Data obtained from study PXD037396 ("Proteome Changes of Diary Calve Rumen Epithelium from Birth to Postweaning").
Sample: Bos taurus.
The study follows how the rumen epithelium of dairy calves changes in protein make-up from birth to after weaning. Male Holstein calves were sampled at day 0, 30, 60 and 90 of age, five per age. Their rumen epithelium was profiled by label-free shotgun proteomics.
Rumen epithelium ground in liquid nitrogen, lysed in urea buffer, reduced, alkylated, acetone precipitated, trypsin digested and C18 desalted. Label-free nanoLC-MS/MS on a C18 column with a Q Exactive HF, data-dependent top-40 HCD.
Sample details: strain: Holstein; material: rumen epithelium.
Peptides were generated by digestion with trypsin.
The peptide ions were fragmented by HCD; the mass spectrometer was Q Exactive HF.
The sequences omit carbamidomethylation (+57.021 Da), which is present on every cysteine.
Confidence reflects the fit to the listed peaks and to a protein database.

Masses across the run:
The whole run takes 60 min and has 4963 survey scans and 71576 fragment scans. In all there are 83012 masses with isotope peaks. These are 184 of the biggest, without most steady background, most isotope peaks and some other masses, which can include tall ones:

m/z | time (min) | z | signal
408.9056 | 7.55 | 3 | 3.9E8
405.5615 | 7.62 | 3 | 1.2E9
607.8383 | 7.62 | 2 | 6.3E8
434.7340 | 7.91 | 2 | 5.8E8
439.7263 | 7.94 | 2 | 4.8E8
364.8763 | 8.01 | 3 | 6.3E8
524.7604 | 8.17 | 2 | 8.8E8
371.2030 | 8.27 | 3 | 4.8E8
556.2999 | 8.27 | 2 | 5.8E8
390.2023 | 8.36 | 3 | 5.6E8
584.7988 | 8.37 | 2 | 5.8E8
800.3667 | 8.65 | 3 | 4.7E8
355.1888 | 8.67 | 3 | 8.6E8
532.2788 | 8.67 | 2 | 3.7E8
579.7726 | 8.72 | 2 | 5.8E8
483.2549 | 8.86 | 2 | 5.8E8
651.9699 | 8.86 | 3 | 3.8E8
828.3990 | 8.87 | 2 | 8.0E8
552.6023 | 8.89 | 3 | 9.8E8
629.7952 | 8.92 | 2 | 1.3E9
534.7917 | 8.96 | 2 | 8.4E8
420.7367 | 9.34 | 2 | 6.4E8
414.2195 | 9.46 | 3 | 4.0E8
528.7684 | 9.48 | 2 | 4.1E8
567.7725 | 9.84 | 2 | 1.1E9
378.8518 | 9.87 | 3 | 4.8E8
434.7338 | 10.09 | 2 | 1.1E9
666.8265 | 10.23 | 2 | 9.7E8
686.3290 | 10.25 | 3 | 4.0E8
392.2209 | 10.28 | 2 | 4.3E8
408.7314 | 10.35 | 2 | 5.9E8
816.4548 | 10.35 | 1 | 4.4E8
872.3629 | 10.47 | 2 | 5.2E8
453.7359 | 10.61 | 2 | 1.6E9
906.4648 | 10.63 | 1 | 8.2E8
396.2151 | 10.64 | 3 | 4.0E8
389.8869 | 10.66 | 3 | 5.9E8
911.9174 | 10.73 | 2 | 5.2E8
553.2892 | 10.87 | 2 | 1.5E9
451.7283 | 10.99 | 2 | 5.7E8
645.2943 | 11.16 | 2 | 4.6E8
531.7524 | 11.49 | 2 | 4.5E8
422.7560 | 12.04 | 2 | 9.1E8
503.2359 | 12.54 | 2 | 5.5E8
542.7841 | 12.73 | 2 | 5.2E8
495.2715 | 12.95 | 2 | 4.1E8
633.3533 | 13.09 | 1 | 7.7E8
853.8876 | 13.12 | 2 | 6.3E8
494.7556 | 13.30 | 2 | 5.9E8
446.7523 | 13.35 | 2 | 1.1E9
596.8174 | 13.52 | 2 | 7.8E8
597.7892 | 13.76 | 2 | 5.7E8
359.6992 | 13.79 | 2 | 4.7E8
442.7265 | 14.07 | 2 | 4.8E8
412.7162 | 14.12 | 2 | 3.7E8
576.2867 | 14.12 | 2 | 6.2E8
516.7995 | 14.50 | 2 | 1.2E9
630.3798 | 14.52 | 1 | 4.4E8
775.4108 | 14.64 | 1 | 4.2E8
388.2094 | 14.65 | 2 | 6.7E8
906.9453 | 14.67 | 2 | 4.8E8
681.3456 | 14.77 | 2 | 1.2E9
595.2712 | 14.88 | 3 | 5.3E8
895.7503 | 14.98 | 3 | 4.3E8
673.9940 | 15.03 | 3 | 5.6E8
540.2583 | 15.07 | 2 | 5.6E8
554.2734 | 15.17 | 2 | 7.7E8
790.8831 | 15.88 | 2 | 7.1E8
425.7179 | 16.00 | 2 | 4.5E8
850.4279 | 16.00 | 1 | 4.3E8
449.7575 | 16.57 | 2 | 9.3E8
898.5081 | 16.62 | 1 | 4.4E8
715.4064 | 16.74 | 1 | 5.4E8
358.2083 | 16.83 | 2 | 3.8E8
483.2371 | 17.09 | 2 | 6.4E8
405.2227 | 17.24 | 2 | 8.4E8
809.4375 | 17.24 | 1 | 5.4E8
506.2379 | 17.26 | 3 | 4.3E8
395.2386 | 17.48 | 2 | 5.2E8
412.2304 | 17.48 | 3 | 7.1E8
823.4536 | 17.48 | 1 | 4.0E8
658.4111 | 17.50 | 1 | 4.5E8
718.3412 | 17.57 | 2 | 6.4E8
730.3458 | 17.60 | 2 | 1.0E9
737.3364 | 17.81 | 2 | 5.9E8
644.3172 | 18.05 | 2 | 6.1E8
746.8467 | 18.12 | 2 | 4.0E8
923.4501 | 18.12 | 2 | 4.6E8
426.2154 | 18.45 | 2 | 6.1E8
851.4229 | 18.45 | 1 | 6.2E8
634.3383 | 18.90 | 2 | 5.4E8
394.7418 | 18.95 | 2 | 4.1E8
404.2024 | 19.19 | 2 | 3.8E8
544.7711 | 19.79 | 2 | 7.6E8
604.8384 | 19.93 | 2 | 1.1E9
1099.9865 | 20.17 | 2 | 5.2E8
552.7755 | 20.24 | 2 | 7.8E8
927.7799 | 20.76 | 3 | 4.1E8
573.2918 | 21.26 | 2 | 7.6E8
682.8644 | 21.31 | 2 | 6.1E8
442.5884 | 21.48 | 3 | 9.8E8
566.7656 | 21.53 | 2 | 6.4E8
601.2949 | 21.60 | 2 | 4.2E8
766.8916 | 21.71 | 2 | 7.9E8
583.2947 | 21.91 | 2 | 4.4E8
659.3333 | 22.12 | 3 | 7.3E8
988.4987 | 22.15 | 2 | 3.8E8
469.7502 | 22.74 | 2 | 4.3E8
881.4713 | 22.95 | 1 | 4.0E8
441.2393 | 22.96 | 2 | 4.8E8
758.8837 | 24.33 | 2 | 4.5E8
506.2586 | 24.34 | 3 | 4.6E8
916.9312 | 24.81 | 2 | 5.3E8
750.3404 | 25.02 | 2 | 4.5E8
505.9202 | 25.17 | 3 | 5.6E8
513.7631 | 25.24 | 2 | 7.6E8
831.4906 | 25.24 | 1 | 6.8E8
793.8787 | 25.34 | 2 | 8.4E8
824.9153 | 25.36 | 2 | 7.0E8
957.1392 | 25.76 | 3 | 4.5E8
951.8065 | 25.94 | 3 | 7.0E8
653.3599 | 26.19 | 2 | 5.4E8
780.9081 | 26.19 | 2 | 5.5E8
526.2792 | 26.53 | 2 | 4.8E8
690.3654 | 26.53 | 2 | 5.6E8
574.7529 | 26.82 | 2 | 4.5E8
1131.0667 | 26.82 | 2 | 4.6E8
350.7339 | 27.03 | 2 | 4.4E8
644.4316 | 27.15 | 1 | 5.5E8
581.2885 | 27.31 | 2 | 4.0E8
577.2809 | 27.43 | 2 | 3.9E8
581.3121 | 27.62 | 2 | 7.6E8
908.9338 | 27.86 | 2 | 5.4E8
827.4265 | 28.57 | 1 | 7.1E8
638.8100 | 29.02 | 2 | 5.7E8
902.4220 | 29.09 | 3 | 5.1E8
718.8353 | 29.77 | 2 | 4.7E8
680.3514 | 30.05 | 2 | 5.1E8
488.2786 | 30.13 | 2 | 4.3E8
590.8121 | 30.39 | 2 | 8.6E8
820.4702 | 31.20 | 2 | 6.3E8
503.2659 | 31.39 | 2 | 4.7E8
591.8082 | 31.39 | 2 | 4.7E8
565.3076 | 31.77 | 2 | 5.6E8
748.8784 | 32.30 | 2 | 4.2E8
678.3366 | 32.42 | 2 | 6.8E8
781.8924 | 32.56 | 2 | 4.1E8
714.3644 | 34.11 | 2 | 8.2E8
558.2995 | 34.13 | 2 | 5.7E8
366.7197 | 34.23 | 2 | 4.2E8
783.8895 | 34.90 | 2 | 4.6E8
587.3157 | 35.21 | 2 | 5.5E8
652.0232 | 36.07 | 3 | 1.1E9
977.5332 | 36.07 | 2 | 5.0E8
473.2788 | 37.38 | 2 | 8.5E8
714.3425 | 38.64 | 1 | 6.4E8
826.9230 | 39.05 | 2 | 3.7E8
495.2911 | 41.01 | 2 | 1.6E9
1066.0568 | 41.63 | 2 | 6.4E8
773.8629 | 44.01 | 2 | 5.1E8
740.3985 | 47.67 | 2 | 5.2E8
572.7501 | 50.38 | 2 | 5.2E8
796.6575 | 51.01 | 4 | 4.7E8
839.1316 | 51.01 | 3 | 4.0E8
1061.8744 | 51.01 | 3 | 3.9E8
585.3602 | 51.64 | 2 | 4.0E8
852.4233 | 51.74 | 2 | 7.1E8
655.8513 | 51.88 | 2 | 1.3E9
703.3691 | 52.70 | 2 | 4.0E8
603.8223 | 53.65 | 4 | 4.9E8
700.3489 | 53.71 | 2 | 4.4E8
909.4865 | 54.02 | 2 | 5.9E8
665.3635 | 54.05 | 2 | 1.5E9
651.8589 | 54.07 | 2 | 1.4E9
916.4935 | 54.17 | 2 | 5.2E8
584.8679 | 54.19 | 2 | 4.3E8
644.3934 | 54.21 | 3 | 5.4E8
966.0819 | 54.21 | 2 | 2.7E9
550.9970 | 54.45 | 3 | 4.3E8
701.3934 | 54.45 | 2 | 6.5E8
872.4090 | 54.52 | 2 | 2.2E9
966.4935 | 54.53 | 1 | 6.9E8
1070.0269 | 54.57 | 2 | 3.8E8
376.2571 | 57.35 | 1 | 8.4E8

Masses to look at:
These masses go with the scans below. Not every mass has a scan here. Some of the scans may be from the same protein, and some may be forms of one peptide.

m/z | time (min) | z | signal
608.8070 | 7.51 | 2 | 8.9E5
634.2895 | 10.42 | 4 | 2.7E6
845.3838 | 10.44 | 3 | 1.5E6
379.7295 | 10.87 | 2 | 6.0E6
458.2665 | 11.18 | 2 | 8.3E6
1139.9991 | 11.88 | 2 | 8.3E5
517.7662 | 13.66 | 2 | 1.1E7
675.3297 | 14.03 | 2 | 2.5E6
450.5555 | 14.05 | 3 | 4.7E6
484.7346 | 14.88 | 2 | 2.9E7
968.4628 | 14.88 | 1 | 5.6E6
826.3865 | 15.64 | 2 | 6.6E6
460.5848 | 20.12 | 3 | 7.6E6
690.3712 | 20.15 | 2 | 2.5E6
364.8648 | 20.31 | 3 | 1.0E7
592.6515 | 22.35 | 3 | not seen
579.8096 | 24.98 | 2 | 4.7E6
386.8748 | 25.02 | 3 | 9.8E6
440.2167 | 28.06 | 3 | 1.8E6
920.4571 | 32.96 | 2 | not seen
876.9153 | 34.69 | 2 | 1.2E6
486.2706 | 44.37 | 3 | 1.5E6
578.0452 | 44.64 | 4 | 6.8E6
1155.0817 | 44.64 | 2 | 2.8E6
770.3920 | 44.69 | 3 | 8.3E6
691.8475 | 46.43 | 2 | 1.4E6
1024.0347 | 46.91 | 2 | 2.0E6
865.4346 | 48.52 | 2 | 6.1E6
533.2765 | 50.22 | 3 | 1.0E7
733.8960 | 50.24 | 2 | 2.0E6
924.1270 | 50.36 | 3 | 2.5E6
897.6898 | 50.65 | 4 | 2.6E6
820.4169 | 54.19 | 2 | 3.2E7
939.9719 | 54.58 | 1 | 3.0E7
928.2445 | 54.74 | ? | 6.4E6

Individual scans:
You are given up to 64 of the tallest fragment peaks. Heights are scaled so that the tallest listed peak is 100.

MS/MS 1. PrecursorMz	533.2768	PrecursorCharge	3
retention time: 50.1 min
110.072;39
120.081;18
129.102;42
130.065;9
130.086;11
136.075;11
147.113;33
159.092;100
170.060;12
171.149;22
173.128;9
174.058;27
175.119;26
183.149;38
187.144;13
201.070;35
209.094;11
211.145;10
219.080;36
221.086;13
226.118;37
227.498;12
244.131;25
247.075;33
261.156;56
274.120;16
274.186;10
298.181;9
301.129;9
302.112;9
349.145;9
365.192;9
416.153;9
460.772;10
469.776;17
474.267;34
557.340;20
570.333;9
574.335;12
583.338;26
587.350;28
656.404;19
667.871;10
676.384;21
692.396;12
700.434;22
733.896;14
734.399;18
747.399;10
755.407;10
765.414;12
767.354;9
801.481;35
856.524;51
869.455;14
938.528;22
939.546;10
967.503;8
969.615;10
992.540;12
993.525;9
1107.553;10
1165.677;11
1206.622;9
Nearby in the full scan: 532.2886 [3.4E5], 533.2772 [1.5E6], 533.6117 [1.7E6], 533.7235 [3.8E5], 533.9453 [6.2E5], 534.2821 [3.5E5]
What each peak is: y1 +K = 147.113 | y2 +N = 261.156 | y5 +GGV = 474.267 | y6 +L = 587.350 | y7 +I = 700.434 | y8 +T = 801.481 | y9 +H = 938.528 | y9++ = 469.776 | y12 +GGL = 1165.677 | y12++ = 583.338 | y13++ +W = 676.384 | y14++ +D = 733.896 | b2 +MD = 247.075 | y1-H2O = 129.102 | y1-NH3 = 130.086 | y2-NH3 = 244.131 | y6-NH3 = 570.333 | y9-H2O++ = 460.772 | y12-H2O++ = 574.335 | y13-NH3++ = 667.871 | a2 = 219.080 | DW-CO internal = 274.120 | WGG internal = 301.129 | DW internal = 302.112 | GGLH internal = 365.192 | Imm-H = 110.072 | Imm-W = 159.092 | y14++ isotope = 734.399
Shortlist: {"MDWGGLHTILGGVNK": 0.99}

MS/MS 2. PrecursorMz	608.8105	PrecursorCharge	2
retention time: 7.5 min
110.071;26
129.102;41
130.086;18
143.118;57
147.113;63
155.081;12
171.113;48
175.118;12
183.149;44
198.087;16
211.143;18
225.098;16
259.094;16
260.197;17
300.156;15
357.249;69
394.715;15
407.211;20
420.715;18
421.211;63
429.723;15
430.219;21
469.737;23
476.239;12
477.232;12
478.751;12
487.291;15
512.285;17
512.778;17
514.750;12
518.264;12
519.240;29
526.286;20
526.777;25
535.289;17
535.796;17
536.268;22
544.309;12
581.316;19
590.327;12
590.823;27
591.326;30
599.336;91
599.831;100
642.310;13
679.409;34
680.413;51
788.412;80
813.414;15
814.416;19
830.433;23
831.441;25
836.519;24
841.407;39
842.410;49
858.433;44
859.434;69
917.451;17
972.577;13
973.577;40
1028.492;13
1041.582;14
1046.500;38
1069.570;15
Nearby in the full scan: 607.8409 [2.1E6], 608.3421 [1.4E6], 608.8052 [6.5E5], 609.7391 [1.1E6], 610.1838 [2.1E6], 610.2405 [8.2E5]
What each peak is: y1 +K = 147.113 | y4 +AEE = 476.239 | y7 +PSK = 788.412 | y7++ = 394.715 | y8 +E = 917.451 | y9 +E = 1046.500 | b2 +AV = 171.113 | b3 +E = 300.156 | y1-H2O = 129.102 | y1-NH3 = 130.086 | y9-H2O = 1028.492 | y9-H2O++ = 514.750 | a2 = 143.118 | PSKAEE internal = 642.310
Shortlist: {"AVEEPSKAEEK": 0.99}

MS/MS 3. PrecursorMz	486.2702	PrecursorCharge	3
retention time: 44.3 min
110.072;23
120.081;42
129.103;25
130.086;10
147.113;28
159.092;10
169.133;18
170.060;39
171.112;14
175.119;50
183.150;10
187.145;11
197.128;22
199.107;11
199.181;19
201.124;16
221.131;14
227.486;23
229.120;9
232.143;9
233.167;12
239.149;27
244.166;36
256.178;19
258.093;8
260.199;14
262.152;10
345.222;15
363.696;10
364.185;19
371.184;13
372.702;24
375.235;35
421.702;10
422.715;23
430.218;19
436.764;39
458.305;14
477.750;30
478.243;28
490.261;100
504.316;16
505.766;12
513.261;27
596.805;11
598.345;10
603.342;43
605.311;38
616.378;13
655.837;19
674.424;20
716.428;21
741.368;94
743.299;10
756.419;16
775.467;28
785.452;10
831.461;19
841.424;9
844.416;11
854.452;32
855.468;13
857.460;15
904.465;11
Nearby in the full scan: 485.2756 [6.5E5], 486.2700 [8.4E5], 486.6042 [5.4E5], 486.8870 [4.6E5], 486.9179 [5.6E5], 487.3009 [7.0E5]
What each peak is: y1 +R = 175.119 | y3 +SL = 375.235 | y4 +D = 490.261 | y5 +I = 603.342 | y6 +L = 716.428 | y7 +D = 831.461 | b2 +VR = 256.178 | b4 +PC = 513.261 | b6 +ID = 741.368 | b6++ = 371.184 | b7 +L = 854.452 | b2-NH3 = 239.149 | b2-NH3++ = 120.081
Shortlist: {"VRPCIDLIDSLR": 0.99}

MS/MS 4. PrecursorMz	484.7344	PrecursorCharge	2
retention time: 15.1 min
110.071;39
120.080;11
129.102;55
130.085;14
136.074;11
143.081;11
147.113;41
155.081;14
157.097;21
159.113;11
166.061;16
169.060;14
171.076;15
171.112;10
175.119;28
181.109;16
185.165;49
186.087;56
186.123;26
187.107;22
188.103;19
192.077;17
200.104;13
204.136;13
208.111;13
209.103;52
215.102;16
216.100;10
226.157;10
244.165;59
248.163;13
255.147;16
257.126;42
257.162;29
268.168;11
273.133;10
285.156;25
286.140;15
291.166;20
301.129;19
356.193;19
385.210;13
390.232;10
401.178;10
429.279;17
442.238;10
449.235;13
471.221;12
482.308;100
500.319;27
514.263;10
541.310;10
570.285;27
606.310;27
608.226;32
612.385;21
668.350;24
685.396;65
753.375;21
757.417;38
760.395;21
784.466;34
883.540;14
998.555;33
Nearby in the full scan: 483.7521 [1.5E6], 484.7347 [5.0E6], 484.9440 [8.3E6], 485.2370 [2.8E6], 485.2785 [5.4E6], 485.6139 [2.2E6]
What each peak is: y1 +K = 147.113 | y2 +G = 204.136 | y3 +S = 291.166 | y4 +V = 390.232 | y6 +TD = 606.310 | y7 +F = 753.375 | b2 +NT = 216.100 | y1-H2O = 129.102 | y1-NH3 = 130.085 | y2-H2O = 186.123 | y2-NH3 = 187.107 | a2 = 188.103 | Imm-F = 120.080
Shortlist: {"NTFTDVSGK": 0.90}
Probably co-isolated: VGQAVDVVGQAGKPK, 3+, precursor 484.94. Ions: b2 = 157.097 | y2 = 244.165 | b3 = 285.156 | b4 = 356.193 | y4 = 429.279 | y5 = 500.319 | b6 = 570.285 | y7 = 685.396 | y8 = 784.466 | y9 = 883.540

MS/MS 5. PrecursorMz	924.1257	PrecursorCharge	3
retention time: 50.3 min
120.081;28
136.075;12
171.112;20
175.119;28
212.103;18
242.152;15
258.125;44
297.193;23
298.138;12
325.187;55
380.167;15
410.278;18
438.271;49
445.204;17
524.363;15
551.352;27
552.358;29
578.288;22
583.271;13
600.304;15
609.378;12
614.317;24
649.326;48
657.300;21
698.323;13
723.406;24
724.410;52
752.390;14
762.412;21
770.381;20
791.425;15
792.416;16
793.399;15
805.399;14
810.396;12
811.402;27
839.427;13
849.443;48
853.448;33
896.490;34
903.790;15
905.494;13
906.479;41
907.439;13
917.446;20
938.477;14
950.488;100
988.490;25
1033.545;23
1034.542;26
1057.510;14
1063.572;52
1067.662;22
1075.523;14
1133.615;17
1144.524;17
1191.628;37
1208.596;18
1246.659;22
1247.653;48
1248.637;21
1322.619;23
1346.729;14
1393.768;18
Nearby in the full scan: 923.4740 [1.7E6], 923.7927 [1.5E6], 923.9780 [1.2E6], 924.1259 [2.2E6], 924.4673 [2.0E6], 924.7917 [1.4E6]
What each peak is: y1 +R = 175.119 | y9 = 1067.662 | y16++ = 938.477 | y18++ +TH = 1057.510 | y20+++ +WN = 805.399 | b2 +AW = 258.125 | Imm-F = 120.081
Shortlist: {"AWVWNTHADFADECPKQELLAIR": 0.60}

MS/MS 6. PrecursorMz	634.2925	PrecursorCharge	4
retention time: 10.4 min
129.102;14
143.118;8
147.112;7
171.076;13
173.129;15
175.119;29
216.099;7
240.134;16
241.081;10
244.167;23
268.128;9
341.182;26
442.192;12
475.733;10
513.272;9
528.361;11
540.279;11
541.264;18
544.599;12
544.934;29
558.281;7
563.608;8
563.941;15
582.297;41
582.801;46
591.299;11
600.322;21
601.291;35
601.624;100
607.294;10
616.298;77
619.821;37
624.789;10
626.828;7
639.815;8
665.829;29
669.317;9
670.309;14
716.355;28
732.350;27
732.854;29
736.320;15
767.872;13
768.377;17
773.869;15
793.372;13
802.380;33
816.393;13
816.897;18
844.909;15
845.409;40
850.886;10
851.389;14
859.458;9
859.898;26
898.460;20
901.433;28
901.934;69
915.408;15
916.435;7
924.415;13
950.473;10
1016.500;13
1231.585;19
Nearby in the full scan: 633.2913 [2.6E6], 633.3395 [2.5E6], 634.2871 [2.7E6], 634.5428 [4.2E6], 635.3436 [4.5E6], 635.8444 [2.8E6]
What each peak is: y1 +K = 147.112 | y2 +P = 244.167 | y4 +RK = 528.361 | y8 = 1016.500 | y10 +SQ = 1231.585 | y10++ = 616.298 | y11++ +V = 665.829 | y12++ +T = 716.355 | y13++ +D = 773.869 | y14++ +G = 802.380 | y15++ +D = 859.898 | y16++ +E = 924.415 | b5 = 558.281 | y1-H2O = 129.102 | y10-H2O++ = 607.294 | y14-H2O++ = 793.372 | y15-H2O++ = 850.886 | y15-NH3++ = 851.389 | y16-H2O++ = 915.408 | b2-NH3 = 240.134 | b4-NH3 = 442.192 | b5-H2O = 540.279 | b5-NH3 = 541.264 | b6-H2O = 669.317 | b6-NH3 = 670.309
Shortlist: {"QKSDVEEDGDTVSQEEDDRKPK": 0.99}

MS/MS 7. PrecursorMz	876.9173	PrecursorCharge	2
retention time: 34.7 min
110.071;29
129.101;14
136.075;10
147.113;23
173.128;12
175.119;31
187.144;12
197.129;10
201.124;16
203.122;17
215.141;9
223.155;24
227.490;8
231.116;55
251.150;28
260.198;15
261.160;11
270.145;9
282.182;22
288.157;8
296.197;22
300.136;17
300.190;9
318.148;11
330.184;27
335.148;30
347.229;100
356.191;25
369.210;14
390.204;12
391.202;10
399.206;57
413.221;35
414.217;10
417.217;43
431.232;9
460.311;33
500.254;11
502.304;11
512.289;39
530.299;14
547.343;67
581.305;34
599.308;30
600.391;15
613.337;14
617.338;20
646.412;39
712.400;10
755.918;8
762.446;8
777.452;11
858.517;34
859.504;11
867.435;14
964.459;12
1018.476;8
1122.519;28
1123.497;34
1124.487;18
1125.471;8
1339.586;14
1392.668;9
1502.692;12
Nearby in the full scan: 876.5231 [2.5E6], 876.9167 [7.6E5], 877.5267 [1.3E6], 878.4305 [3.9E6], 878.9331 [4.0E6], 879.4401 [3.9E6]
What each peak is: y1 +K = 147.113 | y11 = 1339.586 | y12 +Y = 1502.692 | b2 +HL = 251.150 | b3 +Y = 414.217 | y1-H2O = 129.101 | a2 = 223.155 | Imm-H = 110.071 | Imm-Y = 136.075
Shortlist: {"HLYAWNDGNQMIYK": 0.60}

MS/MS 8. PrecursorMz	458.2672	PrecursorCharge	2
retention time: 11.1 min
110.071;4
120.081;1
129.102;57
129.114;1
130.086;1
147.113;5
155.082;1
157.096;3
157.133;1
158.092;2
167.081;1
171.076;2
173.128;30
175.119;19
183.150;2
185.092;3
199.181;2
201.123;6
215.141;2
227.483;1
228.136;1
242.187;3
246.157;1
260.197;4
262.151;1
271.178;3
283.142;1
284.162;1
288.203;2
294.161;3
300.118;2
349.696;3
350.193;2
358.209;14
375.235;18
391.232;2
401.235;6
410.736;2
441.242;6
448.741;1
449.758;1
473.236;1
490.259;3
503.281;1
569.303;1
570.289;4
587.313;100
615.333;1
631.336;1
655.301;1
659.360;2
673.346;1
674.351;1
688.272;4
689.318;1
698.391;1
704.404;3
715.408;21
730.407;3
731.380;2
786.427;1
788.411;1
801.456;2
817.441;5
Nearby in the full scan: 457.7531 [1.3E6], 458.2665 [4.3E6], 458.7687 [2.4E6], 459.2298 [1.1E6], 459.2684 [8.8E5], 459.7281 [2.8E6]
What each peak is: y1 +R = 175.119 | y2 +L = 288.203 | y3 +S = 375.235 | y4 +D = 490.259 | y5 +P = 587.313 | y5++ = 294.161 | y6 +K = 715.408 | y6++ = 358.209 | b2 +SL = 201.123 | y1-NH3 = 158.092 | y2-NH3 = 271.178 | y4-NH3 = 473.236 | y5-H2O = 569.303 | y5-NH3 = 570.289 | y6-NH3++ = 349.696 | a2 = 173.128 | parent-NH3++ = 449.758 | LK internal = 242.187 | PDS internal = 300.118 | Imm-R = 129.114
Shortlist: {"SLKPDSLR": 0.99}

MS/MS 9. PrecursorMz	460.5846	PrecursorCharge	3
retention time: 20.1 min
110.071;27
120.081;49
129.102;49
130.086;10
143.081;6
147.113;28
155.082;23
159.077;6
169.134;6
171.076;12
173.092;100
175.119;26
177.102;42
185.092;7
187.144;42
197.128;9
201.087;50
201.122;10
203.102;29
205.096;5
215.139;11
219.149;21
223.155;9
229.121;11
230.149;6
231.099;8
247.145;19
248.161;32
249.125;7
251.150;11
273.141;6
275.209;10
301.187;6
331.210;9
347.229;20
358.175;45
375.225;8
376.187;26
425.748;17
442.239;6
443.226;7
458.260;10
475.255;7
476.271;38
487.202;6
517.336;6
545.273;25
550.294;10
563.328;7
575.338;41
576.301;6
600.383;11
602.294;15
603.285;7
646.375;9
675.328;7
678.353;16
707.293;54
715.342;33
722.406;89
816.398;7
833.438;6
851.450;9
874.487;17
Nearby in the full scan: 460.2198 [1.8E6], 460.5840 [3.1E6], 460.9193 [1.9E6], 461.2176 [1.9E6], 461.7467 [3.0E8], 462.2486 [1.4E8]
What each peak is: y1 +K = 147.113 | y2 +K = 275.209 | y4 +EI = 517.336 | y5 +E = 646.375 | y7 +DI = 874.487 | y9++ +FK = 575.338 | b2 +TE = 231.099 | y1-H2O = 129.102 | y1-NH3 = 130.086 | b5-H2O = 603.285 | a2 = 203.102 | Imm-F = 120.081
Shortlist: {"TEFKDIEEIKK": 0.99}

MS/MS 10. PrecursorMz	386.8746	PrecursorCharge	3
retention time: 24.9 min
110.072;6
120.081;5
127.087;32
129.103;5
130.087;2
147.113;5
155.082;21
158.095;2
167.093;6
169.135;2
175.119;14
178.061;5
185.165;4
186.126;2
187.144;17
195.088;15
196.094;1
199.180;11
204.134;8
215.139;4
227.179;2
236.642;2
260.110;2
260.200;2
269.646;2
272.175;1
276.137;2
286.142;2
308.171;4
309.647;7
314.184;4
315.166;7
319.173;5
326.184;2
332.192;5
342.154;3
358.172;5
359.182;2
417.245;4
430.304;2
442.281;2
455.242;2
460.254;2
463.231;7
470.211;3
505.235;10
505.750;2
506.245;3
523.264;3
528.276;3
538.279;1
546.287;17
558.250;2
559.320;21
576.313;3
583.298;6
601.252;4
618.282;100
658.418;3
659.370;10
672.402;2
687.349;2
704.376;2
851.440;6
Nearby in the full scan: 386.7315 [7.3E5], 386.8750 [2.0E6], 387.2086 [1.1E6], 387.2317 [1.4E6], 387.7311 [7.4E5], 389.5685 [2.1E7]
What each peak is: y1 +K = 147.113 | y2 +G = 204.134 | y3 +Q = 332.192 | y4 +M = 463.231 | y5 +L = 576.313 | y6 +Q = 704.376 | y7 +F = 851.440 | y9++ +GH = 523.264 | b3 +IGH = 308.171 | b4 +F = 455.242 | b5 +Q = 583.298 | y1-H2O = 129.103 | y1-NH3 = 130.087 | y3-H2O = 314.184 | y3-NH3 = 315.166 | y6-NH3 = 687.349 | Imm-H = 110.072 | Imm-F = 120.081
Shortlist: {"IGHFQLMQGK": 0.99}

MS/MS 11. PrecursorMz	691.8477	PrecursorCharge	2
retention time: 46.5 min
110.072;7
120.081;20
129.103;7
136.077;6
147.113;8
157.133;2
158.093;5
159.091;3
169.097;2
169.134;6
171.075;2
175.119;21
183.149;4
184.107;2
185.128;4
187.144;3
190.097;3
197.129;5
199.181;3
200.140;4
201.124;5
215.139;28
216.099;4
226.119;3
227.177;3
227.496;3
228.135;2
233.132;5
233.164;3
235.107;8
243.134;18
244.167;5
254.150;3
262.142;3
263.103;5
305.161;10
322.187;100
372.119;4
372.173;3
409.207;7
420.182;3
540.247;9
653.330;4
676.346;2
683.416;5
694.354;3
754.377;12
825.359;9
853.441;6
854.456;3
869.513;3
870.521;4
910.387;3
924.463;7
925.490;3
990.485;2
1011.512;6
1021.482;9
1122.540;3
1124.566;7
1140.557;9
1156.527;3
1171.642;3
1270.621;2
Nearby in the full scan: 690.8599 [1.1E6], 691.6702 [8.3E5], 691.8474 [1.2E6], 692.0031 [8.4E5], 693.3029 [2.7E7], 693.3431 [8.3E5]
What each peak is: y1 +K = 147.113 | y2 +D = 262.142 | y3 +F = 409.207 | y4 +M = 540.247 | y5 +I = 653.330 | y6 +T = 754.377 | y7 +V = 853.441 | y9 +SA = 1011.512 | y10 +E = 1140.557 | b2 +LE = 243.134 | b3 +E = 372.173 | y1-H2O = 129.103 | y10-H2O = 1122.540 | a2 = 215.139 | Imm-F = 120.081
Shortlist: {"LEESAVTIMFDK": 0.99}

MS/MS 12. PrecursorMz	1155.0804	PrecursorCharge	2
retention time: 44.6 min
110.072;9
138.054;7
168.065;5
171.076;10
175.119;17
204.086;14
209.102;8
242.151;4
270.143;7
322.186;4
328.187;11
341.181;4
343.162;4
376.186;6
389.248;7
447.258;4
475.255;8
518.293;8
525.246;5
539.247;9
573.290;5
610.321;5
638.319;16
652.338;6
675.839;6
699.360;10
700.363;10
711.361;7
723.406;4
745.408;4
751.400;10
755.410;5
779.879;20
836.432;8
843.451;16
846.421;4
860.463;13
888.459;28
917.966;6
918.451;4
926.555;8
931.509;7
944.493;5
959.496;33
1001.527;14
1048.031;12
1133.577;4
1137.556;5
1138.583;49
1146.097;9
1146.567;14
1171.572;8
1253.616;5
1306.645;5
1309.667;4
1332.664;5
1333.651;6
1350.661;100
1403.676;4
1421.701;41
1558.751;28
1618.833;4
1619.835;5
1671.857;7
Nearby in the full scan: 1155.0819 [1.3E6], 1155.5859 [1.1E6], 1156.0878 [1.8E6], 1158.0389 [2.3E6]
What each peak is: y1 +R = 175.119 | y3 +TL = 389.248 | y4 +E = 518.293 | y7 +PVE = 843.451 | y8 +T = 944.493 | y9 +G = 1001.527 | y10 +H = 1138.583 | y11 +D = 1253.616 | y12 +P = 1350.661 | y12++ = 675.839 | y13 +A = 1421.701 | y13++ = 711.361 | y14 +H = 1558.751 | y14++ = 779.879 | y15 +L = 1671.857 | y15++ = 836.432 | y16++ +Y = 917.966 | y18++ +LF = 1048.031 | b3 +VDL = 328.187 | b4 +F = 475.255 | b5 +Y = 638.319 | b6 +L = 751.400 | b7 +H = 888.459 | b8 +A = 959.496 | b10 +PD = 1171.572 | y12-H2O = 1332.664 | y12-NH3 = 1333.651 | y13-H2O = 1403.676 | a4 = 447.258 | a5 = 610.321 | a6 = 723.406 | a7 = 860.463 | a8 = 931.509 | parent-NH3++ = 1146.567 | HA internal = 209.102 | LHA internal = 322.186 | DLF internal = 376.186 | DLFY internal = 539.247 | Imm-H = 110.072
Shortlist: {"VDLFYLHAPDHGTPVEETLR": 0.99}

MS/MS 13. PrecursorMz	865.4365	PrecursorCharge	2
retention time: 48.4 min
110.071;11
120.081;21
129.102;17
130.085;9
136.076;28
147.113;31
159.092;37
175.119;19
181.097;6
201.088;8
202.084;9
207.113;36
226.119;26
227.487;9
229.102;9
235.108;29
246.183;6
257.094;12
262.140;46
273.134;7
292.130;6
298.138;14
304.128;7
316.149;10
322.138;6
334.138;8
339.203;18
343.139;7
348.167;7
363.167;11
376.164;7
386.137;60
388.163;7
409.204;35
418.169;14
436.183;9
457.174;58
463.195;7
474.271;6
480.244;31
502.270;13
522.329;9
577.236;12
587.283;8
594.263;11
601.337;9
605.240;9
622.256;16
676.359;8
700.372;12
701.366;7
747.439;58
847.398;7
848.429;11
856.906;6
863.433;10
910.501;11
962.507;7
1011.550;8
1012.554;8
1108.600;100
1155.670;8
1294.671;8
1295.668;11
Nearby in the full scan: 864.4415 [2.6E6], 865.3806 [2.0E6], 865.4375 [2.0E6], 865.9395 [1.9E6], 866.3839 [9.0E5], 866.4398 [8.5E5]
What each peak is: y1 +K = 147.113 | y2 +V = 246.183 | y4 +LY = 522.329 | y6 +PQ = 747.439 | y7 +Y = 910.501 | y8 +T = 1011.550 | y9 +P = 1108.600 | y10 +W = 1294.671 | b2 +AY = 235.108 | b3 +S = 322.138 | b4 +N = 436.183 | b5 +W = 622.256 | y1-H2O = 129.102 | y1-NH3 = 130.085 | b3-H2O = 304.128 | b4-H2O = 418.169 | b5-NH3 = 605.240 | a2 = 207.113 | a5 = 594.263 | parent-NH3++ = 856.906 | SN internal = 202.084 | PQ internal = 226.119 | PQL internal = 339.203 | SNW internal = 388.163 | PTYPQ internal = 587.283 | PQLYV internal = 601.337 | Imm-Y = 136.076 | Imm-W = 159.092 | y8 isotope = 1012.554 | y10 isotope = 1295.668
Shortlist: {"AYSNWPTYPQLYVK": 0.99}

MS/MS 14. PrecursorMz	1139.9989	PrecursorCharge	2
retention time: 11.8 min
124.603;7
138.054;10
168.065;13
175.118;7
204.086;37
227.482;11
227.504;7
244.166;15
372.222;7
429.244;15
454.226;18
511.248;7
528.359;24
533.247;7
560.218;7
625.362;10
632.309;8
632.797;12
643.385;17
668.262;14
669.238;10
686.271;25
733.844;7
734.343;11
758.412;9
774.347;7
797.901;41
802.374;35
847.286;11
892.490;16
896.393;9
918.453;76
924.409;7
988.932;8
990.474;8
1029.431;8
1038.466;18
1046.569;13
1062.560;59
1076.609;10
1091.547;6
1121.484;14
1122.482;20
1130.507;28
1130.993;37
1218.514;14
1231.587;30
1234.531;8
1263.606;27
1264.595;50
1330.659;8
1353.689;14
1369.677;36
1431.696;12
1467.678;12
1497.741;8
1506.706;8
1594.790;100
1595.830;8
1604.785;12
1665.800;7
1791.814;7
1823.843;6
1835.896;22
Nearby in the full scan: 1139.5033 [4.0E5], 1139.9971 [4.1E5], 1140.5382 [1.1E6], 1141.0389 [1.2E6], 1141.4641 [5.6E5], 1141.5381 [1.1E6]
What each peak is: y2 +PK = 244.166 | y4 +RK = 528.359 | y5 +D = 643.385 | y6 +D = 758.412 | y10 = 1231.587 | y11 +V = 1330.659 | y12 +T = 1431.696 | y14++ +GD = 802.374 | y16++ +ED = 924.409 | y17++ +E = 988.932 | y18++ +V = 1038.466 | b5 = 560.218 | b8 +DGD = 847.286 | parent-NH3++ = 1130.993
Shortlist: {"SDVEEDGDTVSQEEDDRKPK as its M+1 isotope": 0.99}

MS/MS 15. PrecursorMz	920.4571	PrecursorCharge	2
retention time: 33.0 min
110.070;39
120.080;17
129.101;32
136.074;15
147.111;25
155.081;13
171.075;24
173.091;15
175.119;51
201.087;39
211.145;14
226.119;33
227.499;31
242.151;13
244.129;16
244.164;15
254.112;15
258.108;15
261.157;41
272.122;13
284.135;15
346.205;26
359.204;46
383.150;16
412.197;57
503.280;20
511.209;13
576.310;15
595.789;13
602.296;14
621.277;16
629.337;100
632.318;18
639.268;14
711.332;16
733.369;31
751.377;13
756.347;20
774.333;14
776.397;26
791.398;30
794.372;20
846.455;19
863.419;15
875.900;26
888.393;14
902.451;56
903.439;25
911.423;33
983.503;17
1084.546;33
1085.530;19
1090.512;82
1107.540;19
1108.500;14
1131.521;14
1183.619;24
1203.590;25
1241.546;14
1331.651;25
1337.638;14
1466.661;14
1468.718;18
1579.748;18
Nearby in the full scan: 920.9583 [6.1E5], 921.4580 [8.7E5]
What each peak is: y1 +K = 147.111 | y2 +N = 261.157 | y4 +EL = 503.280 | y5 +E = 632.318 | y6 +T = 733.369 | y7 +L = 846.455 | y8 +H = 983.503 | y9 +T = 1084.546 | y10 +V = 1183.619 | b2 +EA = 201.087 | b3 +A = 272.122 | b7 = 756.347 | b10 +THL = 1107.540 | b12 +TE = 1337.638 | b13 +E = 1466.661 | b14 +L = 1579.748 | y1-H2O = 129.101 | y13-NH3++ = 776.397 | b3-H2O = 254.112 | b4-H2O = 383.150 | b5-H2O = 511.209 | b6-H2O = 639.268 | b10-NH3 = 1090.512 | b11-H2O++ = 595.789 | a2 = 173.091 | a3 = 244.129 | Imm-H = 110.070
Shortlist: {"EAAEQQVTHLTEELNK": 0.99}

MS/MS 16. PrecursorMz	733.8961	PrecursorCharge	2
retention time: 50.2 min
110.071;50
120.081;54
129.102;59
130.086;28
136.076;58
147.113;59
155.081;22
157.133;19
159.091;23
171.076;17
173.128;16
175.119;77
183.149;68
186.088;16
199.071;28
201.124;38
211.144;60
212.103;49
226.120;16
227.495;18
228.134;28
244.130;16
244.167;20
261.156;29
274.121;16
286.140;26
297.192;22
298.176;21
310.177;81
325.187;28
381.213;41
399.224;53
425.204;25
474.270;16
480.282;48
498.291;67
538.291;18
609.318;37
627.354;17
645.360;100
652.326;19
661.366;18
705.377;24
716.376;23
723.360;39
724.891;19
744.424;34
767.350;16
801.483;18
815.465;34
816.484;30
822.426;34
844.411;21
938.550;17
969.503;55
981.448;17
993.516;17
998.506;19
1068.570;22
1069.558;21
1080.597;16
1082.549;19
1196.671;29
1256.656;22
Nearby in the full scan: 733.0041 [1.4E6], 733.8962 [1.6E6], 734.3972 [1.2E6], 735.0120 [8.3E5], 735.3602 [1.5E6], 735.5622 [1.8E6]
Relative to scan 1, the neutral mass is about 131.03 Da lighter. The peaks in common include that scan's y1, y2, y5 and y8.
What each peak is: y1 +K = 147.113 | y2 +N = 261.156 | y5 +GGV = 474.270 | y8 +TIL = 801.483 | y9 +H = 938.550 | b7 = 767.350 | b9 +IL = 993.516 | y1-H2O = 129.102 | y1-NH3 = 130.086 | y2-NH3 = 244.130 | b13-NH3++ = 652.326 | a2 = 274.121 | parent-H2O++ = 724.891 | Imm-H = 110.071 | Imm-W = 159.091
Shortlist: {"DWGGLHTILGGVNK": 0.90}

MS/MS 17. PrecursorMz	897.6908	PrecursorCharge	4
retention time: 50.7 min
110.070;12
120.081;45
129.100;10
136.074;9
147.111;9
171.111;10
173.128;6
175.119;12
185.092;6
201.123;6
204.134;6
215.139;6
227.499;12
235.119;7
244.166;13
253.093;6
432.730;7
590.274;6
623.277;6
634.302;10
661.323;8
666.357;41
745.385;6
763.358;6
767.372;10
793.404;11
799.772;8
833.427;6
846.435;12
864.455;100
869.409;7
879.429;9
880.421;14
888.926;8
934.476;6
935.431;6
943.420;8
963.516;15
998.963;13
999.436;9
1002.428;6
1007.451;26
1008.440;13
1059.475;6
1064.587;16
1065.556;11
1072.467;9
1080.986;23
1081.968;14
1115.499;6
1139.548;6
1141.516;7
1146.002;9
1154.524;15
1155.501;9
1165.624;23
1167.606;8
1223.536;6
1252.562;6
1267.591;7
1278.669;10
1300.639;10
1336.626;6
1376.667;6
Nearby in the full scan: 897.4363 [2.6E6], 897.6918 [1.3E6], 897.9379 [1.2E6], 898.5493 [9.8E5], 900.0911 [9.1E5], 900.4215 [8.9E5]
What each peak is: y1 +K = 147.111 | y2 +G = 204.134 | y6 = 666.357 | y8 +PT = 864.455 | y8++ = 432.730 | y9 +V = 963.516 | y10 +T = 1064.587 | y11 +T = 1165.624 | b2 +HD = 253.093 | b12 = 1267.591 | b12++ = 634.302 | b15++ +GSN = 763.358 | b19++ = 943.420 | b20++ +Q = 1007.451 | b21++ +F = 1080.986 | b22++ +F = 1154.524 | y8-H2O = 846.435 | b11-NH3++ = 590.274 | b21-NH3++ = 1072.467 | b22-NH3++ = 1146.002 | b24-H2O++ = 1252.562 | GL internal = 171.111 | LS-CO internal = 173.128 | LS internal = 201.123 | IT internal = 215.139 | PH internal = 235.119 | Imm-H = 110.070 | Imm-F = 120.081
Shortlist: {"HDKEGLLSMANAGSNTN(deam)GSQFFITTVPTPHLDGK as its M+2 isotope": 0.85}

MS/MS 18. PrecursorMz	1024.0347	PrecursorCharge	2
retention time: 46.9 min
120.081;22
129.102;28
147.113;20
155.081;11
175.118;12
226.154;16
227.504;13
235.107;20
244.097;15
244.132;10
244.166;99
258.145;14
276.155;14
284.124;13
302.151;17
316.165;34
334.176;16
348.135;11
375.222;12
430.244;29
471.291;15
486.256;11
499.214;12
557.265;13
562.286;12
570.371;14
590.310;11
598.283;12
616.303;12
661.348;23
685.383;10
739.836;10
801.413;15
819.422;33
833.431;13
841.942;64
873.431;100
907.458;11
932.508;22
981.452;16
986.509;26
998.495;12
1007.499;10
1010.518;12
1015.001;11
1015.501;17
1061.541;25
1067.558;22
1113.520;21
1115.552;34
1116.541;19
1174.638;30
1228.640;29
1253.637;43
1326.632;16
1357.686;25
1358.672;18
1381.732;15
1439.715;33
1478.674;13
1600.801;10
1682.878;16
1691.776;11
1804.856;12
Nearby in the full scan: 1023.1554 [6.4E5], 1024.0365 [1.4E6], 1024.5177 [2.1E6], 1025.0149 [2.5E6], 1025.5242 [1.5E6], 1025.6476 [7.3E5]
What each peak is: y1 +K = 147.113 | y2 +E = 276.155 | y3 +V = 375.222 | y5 +SQ = 590.310 | y6 +A = 661.348 | y8 +PD = 873.431 | y9 +I = 986.509 | y10 +E = 1115.552 | y11 +I = 1228.640 | y12 +E = 1357.686 | y14 +DK = 1600.801 | b3 +VSF = 334.176 | b5 +LD = 562.286 | b7 +KE = 819.422 | b8 +I = 932.508 | b9 +E = 1061.541 | b10 +I = 1174.638 | y1-H2O = 129.102 | y2-H2O = 258.145 | y4-NH3 = 486.256 | b3-H2O = 316.165 | b7-H2O = 801.413 | b13-H2O = 1439.715 | parent-NH3++ = 1015.501 | SF internal = 235.107 | PDA internal = 284.124 | PDASQ internal = 499.214 | PDASQV internal = 598.283 | Imm-F = 120.081
Shortlist: {"VSFLDKEIEIPDASQVEK": 0.99}

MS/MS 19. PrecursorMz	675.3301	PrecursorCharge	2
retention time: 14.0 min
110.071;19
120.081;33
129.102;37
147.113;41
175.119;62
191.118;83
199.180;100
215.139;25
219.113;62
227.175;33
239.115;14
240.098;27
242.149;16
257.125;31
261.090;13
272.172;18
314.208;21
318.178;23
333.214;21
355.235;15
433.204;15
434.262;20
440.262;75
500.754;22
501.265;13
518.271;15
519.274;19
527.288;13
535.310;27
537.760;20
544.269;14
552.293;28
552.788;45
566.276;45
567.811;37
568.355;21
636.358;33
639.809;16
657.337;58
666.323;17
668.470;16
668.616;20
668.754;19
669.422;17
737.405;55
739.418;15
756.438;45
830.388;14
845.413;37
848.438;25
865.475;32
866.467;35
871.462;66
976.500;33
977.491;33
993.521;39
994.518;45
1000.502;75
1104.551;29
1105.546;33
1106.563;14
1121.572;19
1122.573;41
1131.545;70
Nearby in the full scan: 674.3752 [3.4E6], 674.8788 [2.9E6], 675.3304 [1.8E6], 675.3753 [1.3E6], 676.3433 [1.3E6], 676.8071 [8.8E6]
What each peak is: y1 +R = 175.119 | y2 +P = 272.172 | y4 +PA = 440.262 | y5 +K = 568.355 | y7 +ST = 756.438 | y8 +D = 871.462 | y9 +E = 1000.502 | y9++ = 500.754 | y10 +M = 1131.545 | y10++ = 566.276 | y11++ +F = 639.809 | b2 +AF = 219.113 | a2 = 191.118 | parent-H2O++ = 666.323 | Imm-F = 120.081
Shortlist: {"AFMEDSTKPAPR": 0.99}
Probably co-isolated: LLQQQTTTTSVK, 2+, precursor 674.38. Ions: y1 = 147.113 | b2 = 227.175 | y3 = 333.214 | b3 = 355.235 | y4 = 434.262 | y5 = 535.310 | y6 = 636.358 | y7 = 737.405 | y9 = 993.521 | y10 = 1121.572

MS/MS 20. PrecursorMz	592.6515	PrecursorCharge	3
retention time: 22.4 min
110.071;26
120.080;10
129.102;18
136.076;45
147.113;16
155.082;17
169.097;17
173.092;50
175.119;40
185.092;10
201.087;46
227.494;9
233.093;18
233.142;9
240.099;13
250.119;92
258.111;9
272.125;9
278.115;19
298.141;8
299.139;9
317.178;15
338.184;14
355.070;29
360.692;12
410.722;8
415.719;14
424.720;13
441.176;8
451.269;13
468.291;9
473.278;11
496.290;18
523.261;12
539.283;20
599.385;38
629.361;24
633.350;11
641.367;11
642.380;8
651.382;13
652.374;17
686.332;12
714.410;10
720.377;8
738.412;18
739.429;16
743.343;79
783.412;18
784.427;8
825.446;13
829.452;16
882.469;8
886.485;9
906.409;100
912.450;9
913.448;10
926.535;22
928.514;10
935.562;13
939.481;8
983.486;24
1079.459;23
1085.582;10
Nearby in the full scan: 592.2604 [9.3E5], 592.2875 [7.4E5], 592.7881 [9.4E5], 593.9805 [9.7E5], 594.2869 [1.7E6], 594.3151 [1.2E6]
What each peak is: y1 +R = 175.119 | y5 = 599.385 | y6 +D = 714.410 | y7 +D = 829.452 | y8 +V = 928.514 | b4 = 496.290 | b5 +H = 633.350 | b5++ = 317.178 | b6 +S = 720.377 | b6++ = 360.692 | b7++ +Q = 424.720 | b7-H2O++ = 415.719 | b9-NH3++ = 523.261 | a4 = 468.291 | Imm-H = 110.071
Shortlist: {"RLPEHSQVDDPTLLR": 0.99}
Probably co-isolated: AEAEMLYQTK, 2+, precursor 592.29. Ions: y1 = 147.113 | b2 = 201.087 | b3 = 272.125 | y4 = 539.283 | y6 = 783.412 | y7 = 912.450 | y8 = 983.486

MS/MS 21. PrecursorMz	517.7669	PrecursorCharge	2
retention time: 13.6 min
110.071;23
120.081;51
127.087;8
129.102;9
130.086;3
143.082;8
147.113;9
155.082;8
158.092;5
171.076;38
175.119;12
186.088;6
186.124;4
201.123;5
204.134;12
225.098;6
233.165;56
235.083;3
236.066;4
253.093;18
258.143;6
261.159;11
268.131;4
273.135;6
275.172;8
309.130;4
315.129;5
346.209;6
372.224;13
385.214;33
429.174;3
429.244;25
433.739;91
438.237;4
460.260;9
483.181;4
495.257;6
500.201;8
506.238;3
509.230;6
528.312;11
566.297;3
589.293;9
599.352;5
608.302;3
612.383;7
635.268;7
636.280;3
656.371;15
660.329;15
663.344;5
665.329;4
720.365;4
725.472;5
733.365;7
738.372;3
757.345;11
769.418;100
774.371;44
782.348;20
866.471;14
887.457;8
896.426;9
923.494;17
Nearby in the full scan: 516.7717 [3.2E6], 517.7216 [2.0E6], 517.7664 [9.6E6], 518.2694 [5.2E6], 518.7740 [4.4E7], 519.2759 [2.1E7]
What each peak is: y1 +K = 147.113 | y2 +Q = 275.172 | y3 +A = 346.209 | y5 +EN = 589.293 | y6 +A = 660.329 | y7 +N = 774.371 | y8 +L = 887.457 | b2 +FL = 261.159 | y1-H2O = 129.102 | y1-NH3 = 130.086 | y2-NH3 = 258.143 | y7-NH3 = 757.345 | a2 = 233.165 | NAE internal = 315.129 | NAEN internal = 429.174 | Imm-F = 120.081
Shortlist: {"FLNAENAQK": 0.99}

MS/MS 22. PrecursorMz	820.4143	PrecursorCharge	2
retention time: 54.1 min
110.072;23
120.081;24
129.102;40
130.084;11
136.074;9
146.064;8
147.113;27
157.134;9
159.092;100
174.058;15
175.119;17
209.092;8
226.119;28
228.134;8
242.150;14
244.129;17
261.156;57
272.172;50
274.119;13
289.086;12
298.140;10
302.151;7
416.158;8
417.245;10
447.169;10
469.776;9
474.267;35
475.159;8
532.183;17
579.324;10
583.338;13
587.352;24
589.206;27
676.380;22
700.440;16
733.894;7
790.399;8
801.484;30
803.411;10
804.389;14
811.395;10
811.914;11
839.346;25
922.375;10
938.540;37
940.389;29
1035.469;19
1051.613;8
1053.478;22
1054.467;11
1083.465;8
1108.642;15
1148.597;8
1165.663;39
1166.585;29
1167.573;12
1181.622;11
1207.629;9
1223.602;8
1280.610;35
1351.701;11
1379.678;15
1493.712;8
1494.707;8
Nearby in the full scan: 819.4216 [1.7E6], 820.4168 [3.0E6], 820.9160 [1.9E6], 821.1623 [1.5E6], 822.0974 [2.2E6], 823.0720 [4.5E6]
Compared with scan 1, this peptide measures about 42.01 Da heavier. The peaks in common include scan 1's y7, y8, y9, y9++, y12, y12++, y13++ and y14++. Shifted by that mass: that scan's b2 to 289.086.
What each peak is: y1 +K = 147.113 | y2 +N = 261.156 | y4 +GV = 417.245 | y5 +G = 474.267 | y6 +L = 587.352 | y7 +I = 700.440 | y8 +T = 801.484 | y9 +H = 938.540 | y9++ = 469.776 | y10 +L = 1051.613 | y11 +G = 1108.642 | y12 +G = 1165.663 | y12++ = 583.338 | y13++ +W = 676.380 | y14++ +D = 733.894 | b1 +(ac)-M = 174.058 | b2 +D = 289.086 | b3 +W = 475.159 | b4 +G = 532.183 | b5 +G = 589.206 | b7 +LH = 839.346 | b8 +T = 940.389 | b9 +I = 1053.478 | b10 +L = 1166.585 | b11 +G = 1223.602 | b12 +G = 1280.610 | b13 +V = 1379.678 | b14 +N = 1493.712 | y1-H2O = 129.102 | y1-NH3 = 130.084 | y2-NH3 = 244.129 | b8-H2O = 922.375 | b9-H2O = 1035.469 | a1 = 146.064 | a3 = 447.169 | parent-NH3++ = 811.914 | GGL internal = 228.134 | DWGG internal = 416.158 | Imm-H = 110.072 | Imm-W = 159.092 | b14 isotope = 1494.707
Shortlist: {"(ac)-MDWGGLHTILGGVNK": 0.99}

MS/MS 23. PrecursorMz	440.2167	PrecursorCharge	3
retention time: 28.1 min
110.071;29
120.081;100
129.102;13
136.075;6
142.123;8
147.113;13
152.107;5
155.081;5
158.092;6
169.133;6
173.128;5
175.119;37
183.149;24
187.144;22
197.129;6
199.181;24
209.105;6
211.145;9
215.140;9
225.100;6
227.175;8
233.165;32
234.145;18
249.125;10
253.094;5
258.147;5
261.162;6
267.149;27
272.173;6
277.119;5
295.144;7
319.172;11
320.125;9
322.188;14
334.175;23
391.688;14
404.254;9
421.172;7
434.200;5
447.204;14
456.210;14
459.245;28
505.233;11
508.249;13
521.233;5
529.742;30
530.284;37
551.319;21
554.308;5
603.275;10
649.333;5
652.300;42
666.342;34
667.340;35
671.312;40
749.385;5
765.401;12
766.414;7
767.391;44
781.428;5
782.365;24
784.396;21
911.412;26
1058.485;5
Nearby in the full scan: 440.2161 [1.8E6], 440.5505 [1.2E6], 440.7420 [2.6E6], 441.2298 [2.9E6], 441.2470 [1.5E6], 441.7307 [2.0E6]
What each peak is: y1 +R = 175.119 | y2 +F = 322.188 | y3 +H = 459.245 | y4 +A = 530.284 | y5 +H = 667.340 | y5++ = 334.175 | y6 +D = 782.365 | y6++ = 391.688 | y7 +E = 911.412 | y7++ = 456.210 | y8 +F = 1058.485 | y8++ = 529.742 | y9++ +F = 603.275 | b2 +IF = 261.162 | b5 +FED = 652.300 | y1-NH3 = 158.092 | y7-H2O++ = 447.204 | y8-NH3++ = 521.233 | a2 = 233.165 | HA internal = 209.105 | DH-CO internal = 225.100 | FE-CO internal = 249.125 | DH internal = 253.094 | FF-CO internal = 267.149 | FE internal = 277.119 | FF internal = 295.144 | Imm-H = 110.071 | Imm-F = 120.081
Shortlist: {"IFFEDHAHFR": 0.99}

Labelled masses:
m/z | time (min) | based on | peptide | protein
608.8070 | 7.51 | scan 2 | AVEEPSKAEEK | MARCKS
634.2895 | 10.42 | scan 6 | QKSDVEEDGDTVSQEEDDRKPK | CANX
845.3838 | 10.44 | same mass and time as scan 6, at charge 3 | QKSDVEEDGDTVSQEEDDRKPK | CANX
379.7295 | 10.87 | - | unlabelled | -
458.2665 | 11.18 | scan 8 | SLKPDSLR | AKR7A2
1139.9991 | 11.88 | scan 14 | SDVEEDGDTVSQEEDDRKPK as its M+1 isotope | CANX
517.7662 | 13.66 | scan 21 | FLNAENAQK | RANBP1
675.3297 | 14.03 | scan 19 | AFMEDSTKPAPR | OLFML1
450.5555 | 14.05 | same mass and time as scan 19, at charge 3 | AFMEDSTKPAPR | OLFML1
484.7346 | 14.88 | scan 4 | NTFTDVSGK | MX1
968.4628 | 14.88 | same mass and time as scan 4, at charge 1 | NTFTDVSGK | MX1
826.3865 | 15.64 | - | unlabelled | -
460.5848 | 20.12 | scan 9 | TEFKDIEEIKK | GJB2
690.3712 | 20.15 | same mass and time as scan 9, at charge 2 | TEFKDIEEIKK | GJB2
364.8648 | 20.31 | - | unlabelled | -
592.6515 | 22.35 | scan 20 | RLPEHSQVDDPTLLR | EIF2B4
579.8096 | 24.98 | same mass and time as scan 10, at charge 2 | IGHFQLMQGK | IVD
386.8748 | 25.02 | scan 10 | IGHFQLMQGK | IVD
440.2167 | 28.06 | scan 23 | IFFEDHAHFR | MX1
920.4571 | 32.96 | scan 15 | EAAEQQVTHLTEELNK | EEA1
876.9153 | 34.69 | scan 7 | HLYAWNDGNQMIYK (uncertain) | OLFML1, if the peptide is right
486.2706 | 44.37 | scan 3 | VRPCIDLIDSLR | MX1 (or a close relative)
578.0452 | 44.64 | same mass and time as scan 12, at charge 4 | VDLFYLHAPDHGTPVEETLR | AKR7A2
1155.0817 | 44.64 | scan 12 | VDLFYLHAPDHGTPVEETLR | AKR7A2
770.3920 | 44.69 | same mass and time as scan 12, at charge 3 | VDLFYLHAPDHGTPVEETLR | AKR7A2
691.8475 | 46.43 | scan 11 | LEESAVTIMFDK | MAT2B
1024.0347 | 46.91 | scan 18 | VSFLDKEIEIPDASQVEK | MX1
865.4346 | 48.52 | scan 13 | AYSNWPTYPQLYVK | GLRX3
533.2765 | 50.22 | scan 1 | MDWGGLHTILGGVNK | GJB2
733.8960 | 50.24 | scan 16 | DWGGLHTILGGVNK | GJB2
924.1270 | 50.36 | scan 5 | AWVWNTHADFADECPKQELLAIR (uncertain) | RANBP1, if the peptide is right
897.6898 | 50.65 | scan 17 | HDKEGLLSMANAGSNTN(deam)GSQFFITTVPTPHLDGK as its M+2 isotope | PPID
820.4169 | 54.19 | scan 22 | (ac)-MDWGGLHTILGGVNK | GJB2
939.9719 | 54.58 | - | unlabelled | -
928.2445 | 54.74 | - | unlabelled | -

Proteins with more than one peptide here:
- Scans 1, 9, 16 and 22: 3 peptides of Gap junction beta-2 protein (GJB2, A2VE67). These scans cover residues 1-15 and 113-123 of its 226 residues.
- Scans 3, 4, 18 and 23: 4 peptides of Interferon-induced GTP-binding protein Mx1 (MX1, P79135). These scans cover residues 38-49, 113-130, 290-299 and 471-479 of its 648 residues. 1 of the peptides could also come from a close relative.
- Scans 6 and 14: 2 peptides of Calnexin (CANX, A7Z066). These scans cover residues 553-574 of its 593 residues.
- Scans 8 and 12: 2 peptides of Aldo-keto reductase family 7 member A2 (AKR7A2, A0AAA9S338). These scans cover residues 232-239 and 254-273 of its 478 residues.